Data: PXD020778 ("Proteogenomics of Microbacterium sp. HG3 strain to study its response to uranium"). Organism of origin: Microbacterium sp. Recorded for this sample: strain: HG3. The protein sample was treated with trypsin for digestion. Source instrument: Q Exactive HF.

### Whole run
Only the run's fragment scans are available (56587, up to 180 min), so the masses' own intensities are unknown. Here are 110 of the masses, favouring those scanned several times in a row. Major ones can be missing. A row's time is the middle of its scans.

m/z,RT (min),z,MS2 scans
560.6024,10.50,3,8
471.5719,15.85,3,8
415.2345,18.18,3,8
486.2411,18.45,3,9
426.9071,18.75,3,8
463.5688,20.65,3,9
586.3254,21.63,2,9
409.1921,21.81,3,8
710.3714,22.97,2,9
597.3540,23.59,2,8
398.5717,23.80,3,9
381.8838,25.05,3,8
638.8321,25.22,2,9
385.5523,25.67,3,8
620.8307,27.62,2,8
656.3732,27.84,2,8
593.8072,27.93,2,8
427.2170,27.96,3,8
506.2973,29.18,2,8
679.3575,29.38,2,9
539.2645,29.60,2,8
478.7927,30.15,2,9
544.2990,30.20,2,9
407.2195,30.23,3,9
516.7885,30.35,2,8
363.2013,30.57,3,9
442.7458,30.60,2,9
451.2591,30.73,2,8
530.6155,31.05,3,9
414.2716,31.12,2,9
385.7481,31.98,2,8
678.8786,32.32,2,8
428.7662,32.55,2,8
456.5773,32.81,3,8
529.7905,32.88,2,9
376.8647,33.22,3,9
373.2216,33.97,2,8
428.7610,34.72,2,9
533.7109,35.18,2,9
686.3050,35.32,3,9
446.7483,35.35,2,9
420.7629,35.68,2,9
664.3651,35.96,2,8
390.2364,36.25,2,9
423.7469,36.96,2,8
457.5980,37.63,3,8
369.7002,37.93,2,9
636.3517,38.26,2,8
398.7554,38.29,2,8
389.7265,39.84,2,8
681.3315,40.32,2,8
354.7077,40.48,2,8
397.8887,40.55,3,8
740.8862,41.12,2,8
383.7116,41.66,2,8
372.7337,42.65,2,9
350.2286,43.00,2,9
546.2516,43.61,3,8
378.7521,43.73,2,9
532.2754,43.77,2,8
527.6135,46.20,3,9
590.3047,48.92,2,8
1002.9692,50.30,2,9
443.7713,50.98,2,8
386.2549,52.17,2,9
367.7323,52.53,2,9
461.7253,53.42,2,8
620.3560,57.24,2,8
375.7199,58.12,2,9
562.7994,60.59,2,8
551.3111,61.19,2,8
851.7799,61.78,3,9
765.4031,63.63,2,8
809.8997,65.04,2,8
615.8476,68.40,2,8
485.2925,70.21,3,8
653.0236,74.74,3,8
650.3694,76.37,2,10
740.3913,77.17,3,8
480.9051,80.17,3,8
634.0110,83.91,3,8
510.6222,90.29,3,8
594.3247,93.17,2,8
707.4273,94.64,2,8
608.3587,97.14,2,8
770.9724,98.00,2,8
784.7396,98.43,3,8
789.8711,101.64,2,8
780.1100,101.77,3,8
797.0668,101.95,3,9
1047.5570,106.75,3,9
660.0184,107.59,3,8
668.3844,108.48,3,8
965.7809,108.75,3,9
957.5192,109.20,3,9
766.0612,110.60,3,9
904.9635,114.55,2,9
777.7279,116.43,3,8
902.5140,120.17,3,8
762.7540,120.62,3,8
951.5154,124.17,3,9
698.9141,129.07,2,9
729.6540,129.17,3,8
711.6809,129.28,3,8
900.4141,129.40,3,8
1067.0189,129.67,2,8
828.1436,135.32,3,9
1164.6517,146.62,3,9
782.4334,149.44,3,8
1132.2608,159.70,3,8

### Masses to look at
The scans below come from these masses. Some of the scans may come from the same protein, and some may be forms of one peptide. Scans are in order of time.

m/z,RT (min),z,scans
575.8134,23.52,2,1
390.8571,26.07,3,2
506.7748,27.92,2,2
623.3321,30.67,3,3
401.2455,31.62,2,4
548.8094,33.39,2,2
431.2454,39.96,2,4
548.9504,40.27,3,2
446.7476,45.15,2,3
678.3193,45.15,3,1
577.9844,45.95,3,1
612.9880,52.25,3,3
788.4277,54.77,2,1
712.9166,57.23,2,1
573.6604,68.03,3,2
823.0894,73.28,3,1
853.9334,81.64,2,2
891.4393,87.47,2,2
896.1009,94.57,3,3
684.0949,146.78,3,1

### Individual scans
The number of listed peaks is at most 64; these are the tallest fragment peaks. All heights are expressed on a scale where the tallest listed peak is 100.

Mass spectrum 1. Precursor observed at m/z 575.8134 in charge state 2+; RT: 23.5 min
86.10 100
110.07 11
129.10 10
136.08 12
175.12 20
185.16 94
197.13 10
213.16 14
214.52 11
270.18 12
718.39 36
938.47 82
Sequences that fit: {"LVGYSTQQVR": "good, 90%"}
Marked peaks: y(1) at 175.12, y(6) at 718.39, y(8) at 938.47, b(2) at 213.16, b(3) at 270.18, a(2) at 185.16, imm(L/I) at 86.10, imm(Y) at 136.08

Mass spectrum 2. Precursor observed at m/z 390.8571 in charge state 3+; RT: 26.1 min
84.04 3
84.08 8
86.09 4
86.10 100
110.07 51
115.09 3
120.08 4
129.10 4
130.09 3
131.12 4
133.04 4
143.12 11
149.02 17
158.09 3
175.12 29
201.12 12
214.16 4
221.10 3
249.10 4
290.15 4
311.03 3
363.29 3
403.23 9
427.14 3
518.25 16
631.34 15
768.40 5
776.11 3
Sequences that fit: {"LC(cam)EHLDIDR": "firm, 99%"}
Marked peaks: y(1) at 175.12, y(2) at 290.15, y(3) at 403.23, y(4) at 518.25, y(5) at 631.34, y(6) at 768.40, y(1)-NH3 at 158.09, internal C(cam)EH at 427.14, imm(E-H2O) at 84.04, imm(L/I) at 86.10, imm(H) at 110.07, imm(C(cam)) at 133.04

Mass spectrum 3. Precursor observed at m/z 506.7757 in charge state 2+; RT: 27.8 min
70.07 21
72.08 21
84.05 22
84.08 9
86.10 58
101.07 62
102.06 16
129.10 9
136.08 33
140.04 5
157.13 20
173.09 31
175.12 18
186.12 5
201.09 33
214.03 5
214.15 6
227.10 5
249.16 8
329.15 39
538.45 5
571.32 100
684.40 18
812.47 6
Sequences that fit: {"AEQLPEVAR": "firm, 99%"}
Marked peaks: y(1) at 175.12, y(5) at 571.32, y(6) at 684.40, y(7) at 812.47, b(2) at 201.09, b(3) at 329.15, a(2) at 173.09, internal PE at 227.10, imm(P) at 70.07, imm(V) at 72.08, imm(E-H2O) at 84.05, imm(L/I) at 86.10, imm(Q) at 101.07, imm(E) at 102.06

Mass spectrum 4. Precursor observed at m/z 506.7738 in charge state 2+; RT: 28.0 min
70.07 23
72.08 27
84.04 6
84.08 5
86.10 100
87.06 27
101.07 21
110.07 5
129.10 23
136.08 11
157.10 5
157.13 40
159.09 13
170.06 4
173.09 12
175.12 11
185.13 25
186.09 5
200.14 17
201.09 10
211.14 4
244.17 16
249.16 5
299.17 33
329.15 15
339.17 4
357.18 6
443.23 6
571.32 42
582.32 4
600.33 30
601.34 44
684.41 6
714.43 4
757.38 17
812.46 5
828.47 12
Same precursor as scan 3 and at about the same time. The peaks in common include that scan's b(2), b(3), y(1), y(5), y(6) and y(7).
Sequences that fit: {"AEQLPEVAR": "firm, 98%"}
Marked peaks: y(1) at 175.12, y(5) at 571.32, y(6) at 684.41, y(7) at 812.46, b(2) at 201.09, b(3) at 329.15, a(2) at 173.09, imm(P) at 70.07, imm(V) at 72.08, imm(E-H2O) at 84.04, imm(L/I) at 86.10, imm(Q) at 101.07

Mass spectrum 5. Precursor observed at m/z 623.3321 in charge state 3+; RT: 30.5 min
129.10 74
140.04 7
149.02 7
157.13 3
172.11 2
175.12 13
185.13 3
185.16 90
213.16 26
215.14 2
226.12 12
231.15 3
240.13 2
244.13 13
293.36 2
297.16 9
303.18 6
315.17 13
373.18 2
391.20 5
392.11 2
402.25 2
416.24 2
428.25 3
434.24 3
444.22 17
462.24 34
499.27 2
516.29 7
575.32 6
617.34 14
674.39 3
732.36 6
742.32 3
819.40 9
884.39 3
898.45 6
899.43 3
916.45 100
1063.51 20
Sequences that fit: {"IAYSITRRYDGKPDGR": "speculative, 35%"}
Marked peaks: y(1) at 175.12, y(4) at 444.22, y(6)++ at 315.17, y(9) at 1063.51, b(2) at 185.13, a(2) at 157.13, p-H2O+++ at 617.34

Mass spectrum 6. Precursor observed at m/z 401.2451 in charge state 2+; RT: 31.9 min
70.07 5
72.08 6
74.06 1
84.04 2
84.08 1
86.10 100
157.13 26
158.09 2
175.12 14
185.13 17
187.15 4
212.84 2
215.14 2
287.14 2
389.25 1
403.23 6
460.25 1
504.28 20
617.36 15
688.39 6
Sequences that fit: {"LAITVER": "firm, 99%"}
Marked peaks: y(1) at 175.12, y(3) at 403.23, y(4) at 504.28, y(5) at 617.36, y(6) at 688.39, b(2) at 185.13, y(1)-NH3 at 158.09, y(2)-NH3 at 287.14, a(2) at 157.13, internal IT-CO at 187.15, internal IT at 215.14, imm(V) at 72.08, imm(T) at 74.06, imm(E-H2O) at 84.04, imm(L/I) at 86.10

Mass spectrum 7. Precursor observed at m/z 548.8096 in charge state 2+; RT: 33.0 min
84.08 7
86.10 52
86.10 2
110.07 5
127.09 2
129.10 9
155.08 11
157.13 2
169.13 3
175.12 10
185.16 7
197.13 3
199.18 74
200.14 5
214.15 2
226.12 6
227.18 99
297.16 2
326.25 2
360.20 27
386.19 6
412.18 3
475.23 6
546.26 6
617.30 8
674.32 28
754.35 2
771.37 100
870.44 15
Sequences that fit: {"LIVPGAADQGR": "firm, 99%"}
Marked peaks: y(1) at 175.12, y(3) at 360.20, y(4) at 475.23, y(5) at 546.26, y(6) at 617.30, y(7) at 674.32, y(8) at 771.37, y(8)++ at 386.19, y(9) at 870.44, b(2) at 227.18, b(3) at 326.25, y(8)-NH3 at 754.35, a(2) at 199.18, internal PG-CO at 127.09, internal PG at 155.08, internal VP-CO at 169.13, internal VP at 197.13, internal PGA at 226.12, internal PGAA at 297.16, internal PGAAD at 412.18, imm(L/I) at 86.10

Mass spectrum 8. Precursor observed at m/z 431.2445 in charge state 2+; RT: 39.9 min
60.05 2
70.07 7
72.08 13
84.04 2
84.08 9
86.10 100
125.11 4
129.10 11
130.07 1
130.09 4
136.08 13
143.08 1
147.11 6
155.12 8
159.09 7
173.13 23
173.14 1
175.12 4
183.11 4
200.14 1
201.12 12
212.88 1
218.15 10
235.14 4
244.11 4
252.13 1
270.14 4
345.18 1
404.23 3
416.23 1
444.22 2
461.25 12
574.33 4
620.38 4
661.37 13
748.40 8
Sequences that fit: {"LSSIGWAK": "firm, 99%"}
Marked peaks: y(1) at 147.11, y(2) at 218.15, y(3) at 404.23, y(4) at 461.25, y(5) at 574.33, y(6) at 661.37, y(7) at 748.40, b(2) at 201.12, y(1)-H2O at 129.10, y(1)-NH3 at 130.09, y(2)-H2O at 200.14, y(4)-NH3 at 444.22, b(2)-H2O at 183.11, b(3)-H2O at 270.14, a(2) at 173.13, internal GW at 244.11, internal SSIG at 345.18, imm(S) at 60.05, imm(K-NH3) at 84.08, imm(L/I) at 86.10, imm(W) at 159.09

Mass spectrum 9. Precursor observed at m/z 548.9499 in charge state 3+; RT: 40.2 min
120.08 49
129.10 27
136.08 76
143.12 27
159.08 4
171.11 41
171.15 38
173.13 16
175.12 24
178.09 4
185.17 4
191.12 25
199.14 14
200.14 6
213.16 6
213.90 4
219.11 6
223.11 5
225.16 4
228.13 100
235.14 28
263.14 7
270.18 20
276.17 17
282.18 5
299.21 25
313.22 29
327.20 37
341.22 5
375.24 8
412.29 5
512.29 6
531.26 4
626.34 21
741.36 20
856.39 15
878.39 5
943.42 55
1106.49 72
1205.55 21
Sequences that fit: {"IGGLVVYSDDNHVTR": "firm, 99%"}
Marked peaks: y(1) at 175.12, y(2) at 276.17, y(3) at 375.24, y(4) at 512.29, y(5) at 626.34, y(6) at 741.36, y(7) at 856.39, y(8) at 943.42, y(9) at 1106.49, y(10) at 1205.55, b(2) at 171.11, b(3) at 228.13, b(4) at 341.22, a(2) at 143.12, a(3) at 200.14, a(4) at 313.22, internal VV-CO at 171.15, internal LV-CO at 185.17, internal VV at 199.14, internal LV at 213.16, internal VY-CO at 235.14, internal VY at 263.14, internal GLV at 270.18, internal GGLV at 327.20, imm(Y) at 136.08

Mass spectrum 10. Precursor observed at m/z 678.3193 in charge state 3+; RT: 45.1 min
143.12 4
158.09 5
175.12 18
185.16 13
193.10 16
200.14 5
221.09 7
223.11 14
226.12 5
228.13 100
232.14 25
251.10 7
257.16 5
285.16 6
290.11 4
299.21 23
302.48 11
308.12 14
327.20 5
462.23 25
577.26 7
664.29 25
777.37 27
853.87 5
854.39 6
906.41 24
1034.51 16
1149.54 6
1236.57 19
Sequences that fit: {"GGLVGYSYSDKELSDTEGR": "firm, 99%"}
Marked peaks: y(1) at 175.12, y(2) at 232.14, y(4) at 462.23, y(5) at 577.26, y(6) at 664.29, y(7) at 777.37, y(8) at 906.41, y(9) at 1034.51, y(10) at 1149.54, y(11) at 1236.57, y(15)++ at 853.87, b(3) at 228.13, b(4) at 327.20, y(1)-NH3 at 158.09, y(4)-NH3++ at 223.11, a(3) at 200.14, a(4) at 299.21, internal GY-CO at 193.10, internal GY at 221.09, internal YS at 251.10, internal GYS-H2O at 290.11, internal GYS at 308.12

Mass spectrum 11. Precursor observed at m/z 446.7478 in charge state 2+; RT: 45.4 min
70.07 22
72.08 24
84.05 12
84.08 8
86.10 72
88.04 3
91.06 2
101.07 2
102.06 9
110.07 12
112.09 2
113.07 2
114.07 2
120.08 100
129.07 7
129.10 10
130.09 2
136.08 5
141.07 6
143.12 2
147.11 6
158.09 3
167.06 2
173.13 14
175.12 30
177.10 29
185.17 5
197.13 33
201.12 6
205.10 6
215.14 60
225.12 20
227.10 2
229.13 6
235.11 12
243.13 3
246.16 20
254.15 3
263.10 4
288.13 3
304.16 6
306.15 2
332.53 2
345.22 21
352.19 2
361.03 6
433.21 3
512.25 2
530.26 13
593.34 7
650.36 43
Sequences that fit: {"ELGFTVAR": "firm, 98%"}
Marked peaks: y(1) at 175.12, y(2) at 246.16, y(3) at 345.22, y(5) at 593.34, y(6) at 650.36, b(2) at 243.13, y(1)-NH3 at 158.09, y(2)-NH3 at 229.13, b(2)-H2O at 225.12, b(5)-H2O at 530.26, a(1) at 102.06, a(2) at 215.14, internal TV-CO at 173.13, internal GF-CO at 177.10, internal TV at 201.12, internal GF at 205.10, internal GFT-H2O at 288.13, internal GFT at 306.15, imm(V) at 72.08, imm(E-H2O) at 84.05, imm(L/I) at 86.10, imm(R-NH3) at 112.09, imm(F) at 120.08

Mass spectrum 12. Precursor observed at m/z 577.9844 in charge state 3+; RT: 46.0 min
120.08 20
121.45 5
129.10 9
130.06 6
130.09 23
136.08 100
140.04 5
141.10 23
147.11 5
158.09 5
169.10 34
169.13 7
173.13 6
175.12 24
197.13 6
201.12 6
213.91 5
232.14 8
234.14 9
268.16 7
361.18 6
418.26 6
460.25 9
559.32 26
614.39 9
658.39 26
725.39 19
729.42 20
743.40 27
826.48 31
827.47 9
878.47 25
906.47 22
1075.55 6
Sequences that fit: {"RLVAESSYPAVVVEGR": "firm, 99%"}
Marked peaks: y(1) at 175.12, y(2) at 232.14, y(3) at 361.18, y(4) at 460.25, y(5) at 559.32, y(6) at 658.39, y(7) at 729.42, y(8) at 826.48, b(7) at 743.40, b(8) at 906.47, y(1)-NH3 at 158.09, b(7)-H2O at 725.39, a(8) at 878.47, internal PA-CO at 141.10, internal PA at 169.10, internal PAV at 268.16, imm(Y) at 136.08

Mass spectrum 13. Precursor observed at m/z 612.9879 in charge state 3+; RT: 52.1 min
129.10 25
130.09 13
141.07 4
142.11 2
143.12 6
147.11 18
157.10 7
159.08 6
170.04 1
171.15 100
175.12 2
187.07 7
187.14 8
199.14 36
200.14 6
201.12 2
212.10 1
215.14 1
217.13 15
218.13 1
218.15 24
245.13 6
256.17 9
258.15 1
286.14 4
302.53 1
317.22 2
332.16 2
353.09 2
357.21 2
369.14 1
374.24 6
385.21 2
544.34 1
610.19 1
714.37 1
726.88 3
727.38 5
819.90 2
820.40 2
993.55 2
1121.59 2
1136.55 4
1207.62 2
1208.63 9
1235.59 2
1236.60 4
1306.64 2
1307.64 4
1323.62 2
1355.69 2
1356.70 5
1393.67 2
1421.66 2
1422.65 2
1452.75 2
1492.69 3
Sequences that fit: {"VVGEPFSEERYGIGVAK": "firm, 99%"}
Marked peaks: y(1) at 147.11, y(2) at 218.15, y(3) at 317.22, y(4) at 374.24, y(6) at 544.34, y(10) at 1121.59, y(11) at 1208.63, y(12) at 1355.69, y(13) at 1452.75, y(13)++ at 726.88, y(15)++ at 819.90, b(2) at 199.14, b(3) at 256.17, b(4) at 385.21, y(1)-H2O at 129.10, y(1)-NH3 at 130.09, y(2)-H2O at 200.14, y(2)-NH3 at 201.12, y(4)-NH3 at 357.21, a(2) at 171.15, internal VG at 157.10, internal GE-CO at 159.08, internal GE at 187.07, internal PF-CO at 217.13, internal PF at 245.13, internal VGE at 286.14, internal PFS at 332.16, y(13)++ isotope at 727.38, y(15)++ isotope at 820.40

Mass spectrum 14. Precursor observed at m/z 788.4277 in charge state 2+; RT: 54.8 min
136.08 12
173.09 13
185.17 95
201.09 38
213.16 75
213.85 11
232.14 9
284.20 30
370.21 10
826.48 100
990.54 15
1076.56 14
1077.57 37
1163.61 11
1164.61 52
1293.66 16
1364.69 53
Sequences that fit: {"LVAESSYPAVVVEGR": "good, 90%"}
Marked peaks: y(2) at 232.14, y(8) at 826.48, y(11) at 1163.61, b(2) at 213.16, b(3) at 284.20, a(2) at 185.17, internal AE-CO at 173.09, internal AE at 201.09, imm(Y) at 136.08

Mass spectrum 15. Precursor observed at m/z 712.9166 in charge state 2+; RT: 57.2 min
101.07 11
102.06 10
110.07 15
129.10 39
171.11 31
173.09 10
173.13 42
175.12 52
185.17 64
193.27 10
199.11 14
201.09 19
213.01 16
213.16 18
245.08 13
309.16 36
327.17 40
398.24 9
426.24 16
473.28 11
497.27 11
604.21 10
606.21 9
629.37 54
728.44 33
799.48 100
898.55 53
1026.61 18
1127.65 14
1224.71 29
Sequences that fit: {"SIPTQVAVGVQGIR": "firm, 99%"}
Marked peaks: y(1) at 175.12, y(4) at 473.28, y(6) at 629.37, y(7) at 728.44, y(8) at 799.48, y(9) at 898.55, y(10) at 1026.61, y(11) at 1127.65, y(12) at 1224.71, a(2) at 173.13, internal VA at 171.11, internal PT at 199.11, internal PTQ-H2O at 309.16, internal PTQ at 327.17, internal QVAV at 398.24, internal PTQV at 426.24, internal PTQVA at 497.27, imm(Q) at 101.07

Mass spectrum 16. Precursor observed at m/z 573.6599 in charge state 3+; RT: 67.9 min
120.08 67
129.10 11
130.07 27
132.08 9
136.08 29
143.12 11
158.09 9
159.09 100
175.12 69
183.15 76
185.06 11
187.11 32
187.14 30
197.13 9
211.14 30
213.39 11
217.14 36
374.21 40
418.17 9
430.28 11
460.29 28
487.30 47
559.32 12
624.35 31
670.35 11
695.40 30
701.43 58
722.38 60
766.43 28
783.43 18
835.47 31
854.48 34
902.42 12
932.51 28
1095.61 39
Sequences that fit: {"VDRDALLAVAAHIGAAR": "firm, 99%"}
Marked peaks: y(1) at 175.12, y(4) at 374.21, y(5) at 487.30, y(6) at 624.35, y(7) at 695.40, y(8) at 766.43, b(6) at 670.35, b(7) at 783.43, b(8) at 854.48, b(11) at 1095.61, y(1)-NH3 at 158.09, a(2) at 187.11
Further peaks fit a co-eluting peptide: LTPLYELAAR, charge 2, m/z 573.83; its peaks: y(4) at 430.28, y(6) at 722.38, y(7) at 835.47, y(8) at 932.51

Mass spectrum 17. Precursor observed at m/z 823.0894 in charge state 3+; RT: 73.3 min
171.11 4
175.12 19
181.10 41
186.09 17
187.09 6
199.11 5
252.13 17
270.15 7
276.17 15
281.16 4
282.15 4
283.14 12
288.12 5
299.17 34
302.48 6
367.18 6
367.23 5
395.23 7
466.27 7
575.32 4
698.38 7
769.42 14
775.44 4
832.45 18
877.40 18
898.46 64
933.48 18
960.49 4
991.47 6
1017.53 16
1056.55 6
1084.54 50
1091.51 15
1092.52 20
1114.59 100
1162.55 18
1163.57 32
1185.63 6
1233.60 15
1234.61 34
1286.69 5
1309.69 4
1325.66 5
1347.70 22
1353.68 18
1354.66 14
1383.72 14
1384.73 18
Sequences that fit: {"REELGLAEWPTAPGQGSLAVETR": "firm, 99%"}
Marked peaks: y(1) at 175.12, y(2) at 276.17, y(5) at 575.32, y(7) at 775.44, y(8) at 832.45, y(10) at 1017.53, y(11) at 1114.59, y(12) at 1185.63, y(13) at 1286.69, y(14) at 1383.72, b(6) at 698.38, b(7) at 769.42, b(8) at 898.46, b(9) at 1084.54, b(12) at 1353.68, y(18)-NH3++ at 933.48, b(10)-H2O at 1163.57, a(9) at 1056.55, internal LG at 171.11, internal PT-H2O at 181.10, internal GQ at 186.09, internal PT at 199.11, internal PTA-H2O at 252.13, internal PTA at 270.15, internal PGQ at 283.14, y(14) isotope at 1384.73

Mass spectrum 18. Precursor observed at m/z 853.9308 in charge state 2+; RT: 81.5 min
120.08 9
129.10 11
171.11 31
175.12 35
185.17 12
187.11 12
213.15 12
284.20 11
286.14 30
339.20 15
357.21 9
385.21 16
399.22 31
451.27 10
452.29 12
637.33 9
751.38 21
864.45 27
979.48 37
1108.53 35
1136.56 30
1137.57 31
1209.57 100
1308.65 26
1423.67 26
Sequences that fit: {"IGLDVTEDLNGEYIR": "firm, 99%"}
Marked peaks: y(1) at 175.12, y(3) at 451.27, y(5) at 637.33, y(6) at 751.38, y(7) at 864.45, y(8) at 979.48, y(9) at 1108.53, y(10) at 1209.57, y(11) at 1308.65, y(12) at 1423.67, b(2) at 171.11, b(3) at 284.20, b(4) at 399.22, internal GLD at 286.14, internal GLDV at 385.21

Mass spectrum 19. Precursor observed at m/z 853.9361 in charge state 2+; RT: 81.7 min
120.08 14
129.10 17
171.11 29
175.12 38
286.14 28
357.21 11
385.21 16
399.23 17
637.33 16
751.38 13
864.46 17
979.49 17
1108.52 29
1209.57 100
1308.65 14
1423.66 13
The same precursor as scan 18 and at about the same time. Recurring here: scan 18's y(5), y(6), y(7), y(8), y(9), y(10), y(11) and y(12).
Sequences that fit: {"IGLDVTEDLNGEYIR": "firm, 99%"}
Marked peaks: y(1) at 175.12, y(5) at 637.33, y(6) at 751.38, y(7) at 864.46, y(8) at 979.49, y(9) at 1108.52, y(10) at 1209.57, y(11) at 1308.65, y(12) at 1423.66, b(2) at 171.11, b(4) at 399.23, internal GLD at 286.14, internal GLDV at 385.21

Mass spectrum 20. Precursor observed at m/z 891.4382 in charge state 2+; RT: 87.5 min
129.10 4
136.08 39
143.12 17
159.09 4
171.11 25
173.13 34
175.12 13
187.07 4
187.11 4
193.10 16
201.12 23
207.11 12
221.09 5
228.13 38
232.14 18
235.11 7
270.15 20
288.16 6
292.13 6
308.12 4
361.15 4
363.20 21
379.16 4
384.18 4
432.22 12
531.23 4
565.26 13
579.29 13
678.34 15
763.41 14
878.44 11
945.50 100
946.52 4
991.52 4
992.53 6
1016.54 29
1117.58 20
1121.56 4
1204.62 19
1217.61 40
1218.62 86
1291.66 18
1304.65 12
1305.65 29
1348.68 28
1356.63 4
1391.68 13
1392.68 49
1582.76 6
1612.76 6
Sequences that fit: {"VAGYSSPELDALFAEGR": "firm, 99%"}
Marked peaks: y(1) at 175.12, y(2) at 232.14, y(4) at 432.22, y(5) at 579.29, y(7) at 763.41, y(8) at 878.44, y(9) at 991.52, y(11) at 1217.61, y(12) at 1304.65, y(13) at 1391.68, b(2) at 171.11, b(3) at 228.13, b(6) at 565.26, a(2) at 143.12, internal AGY at 292.13, internal GYS at 308.12, internal AGYS at 379.16, imm(Y) at 136.08

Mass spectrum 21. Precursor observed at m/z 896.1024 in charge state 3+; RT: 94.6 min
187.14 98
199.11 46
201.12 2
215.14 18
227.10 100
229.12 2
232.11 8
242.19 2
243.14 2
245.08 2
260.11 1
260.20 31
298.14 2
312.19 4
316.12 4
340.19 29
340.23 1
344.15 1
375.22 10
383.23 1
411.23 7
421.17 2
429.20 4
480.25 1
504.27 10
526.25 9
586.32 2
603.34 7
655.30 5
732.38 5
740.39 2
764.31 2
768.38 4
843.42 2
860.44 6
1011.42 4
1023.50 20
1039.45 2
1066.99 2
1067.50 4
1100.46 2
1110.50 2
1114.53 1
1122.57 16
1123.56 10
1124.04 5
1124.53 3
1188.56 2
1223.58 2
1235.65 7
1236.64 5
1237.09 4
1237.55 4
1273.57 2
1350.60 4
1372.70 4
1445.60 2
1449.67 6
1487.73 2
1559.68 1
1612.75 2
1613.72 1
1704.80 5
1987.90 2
Sequences that fit: {"TIPEIADELGC(cam)DHLVYQEVEDLK": "firm, 99%"}
Marked peaks: y(2) at 260.20, y(3) at 375.22, y(4) at 504.27, y(5) at 603.34, y(6) at 732.38, y(7) at 860.44, y(8) at 1023.50, y(9) at 1122.57, y(10) at 1235.65, y(11) at 1372.70, y(12) at 1487.73, y(14) at 1704.80, y(18)++ at 1066.99, b(2) at 215.14, b(3) at 312.19, b(7) at 740.39, y(2)-H2O at 242.19, y(7)-NH3 at 843.42, y(19)-H2O++ at 1114.53, a(2) at 187.14, internal PE-CO at 199.11, internal EV-CO at 201.12, internal PE at 227.10, internal EV at 229.12, internal EI at 243.14, internal DE at 245.08, internal ADE at 316.12, internal IPE at 340.19, internal VED at 344.15, internal PEIA at 411.23, internal YQE at 421.17, internal EIAD at 429.20, internal PEIAD at 526.25, internal PEIADE at 655.30, y(18)++ isotope at 1067.50

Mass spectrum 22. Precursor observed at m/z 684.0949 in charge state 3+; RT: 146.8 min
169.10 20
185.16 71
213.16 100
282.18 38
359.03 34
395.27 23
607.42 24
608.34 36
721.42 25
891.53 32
Sequences that fit: {"IVLPALIAPVTAGLIAFAATK": "good, 90%"}
Marked peaks: y(6) at 608.34, y(7) at 721.42, y(9) at 891.53, b(2) at 213.16, b(6) at 607.42, a(2) at 185.16, internal PA at 169.10, internal LPA at 282.18, internal LPAL at 395.27

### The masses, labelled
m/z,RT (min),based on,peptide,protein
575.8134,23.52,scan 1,LVGYSTQQVR,-
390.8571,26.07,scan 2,LC(cam)EHLDIDR,-
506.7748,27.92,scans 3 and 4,AEQLPEVAR,-
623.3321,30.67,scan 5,IAYSITRRYDGKPDGR (only a guess),"Inorganic phosphate transporter (A0ACD4B1W1), if the peptide is right"
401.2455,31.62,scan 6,LAITVER,hemC
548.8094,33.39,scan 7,LIVPGAADQGR,-
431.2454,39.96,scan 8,LSSIGWAK,-
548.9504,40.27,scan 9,IGGLVVYSDDNHVTR,-
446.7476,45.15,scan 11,ELGFTVAR,hemC
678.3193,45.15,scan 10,GGLVGYSYSDKELSDTEGR,SbsA Ig-like domain-containing protein (A0A4Y4BA20)
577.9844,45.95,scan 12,RLVAESSYPAVVVEGR,cmk
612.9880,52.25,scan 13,VVGEPFSEERYGIGVAK,-
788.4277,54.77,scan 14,LVAESSYPAVVVEGR,cmk
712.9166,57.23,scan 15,SIPTQVAVGVQGIR,-
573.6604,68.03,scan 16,VDRDALLAVAAHIGAAR,-
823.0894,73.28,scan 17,REELGLAEWPTAPGQGSLAVETR,hemC
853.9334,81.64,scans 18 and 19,IGLDVTEDLNGEYIR,hemC
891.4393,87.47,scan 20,VAGYSSPELDALFAEGR,ABC transporter substrate-binding protein (A0A4Y4BBE4)
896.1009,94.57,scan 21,TIPEIADELGC(cam)DHLVYQEVEDLK,-
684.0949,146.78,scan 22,IVLPALIAPVTAGLIAFAATK,Inorganic phosphate transporter (A0ACD4B1W1)

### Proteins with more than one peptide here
- Scans 6, 11, 17, 18 and 19: 4 peptides of Hydroxymethylbilane synthase (hemC, A0ACD4B553, Microbacterium maritypicum). These scans cover residues 182-204, 225-231, 271-285 and 307-314 of its 331 residues.
- Scans 12 and 14: 2 peptides of Cytidylate kinase (cmk, A0AAD3X681, Microbacterium maritypicum). These scans cover residues 131-146 of its 239 residues.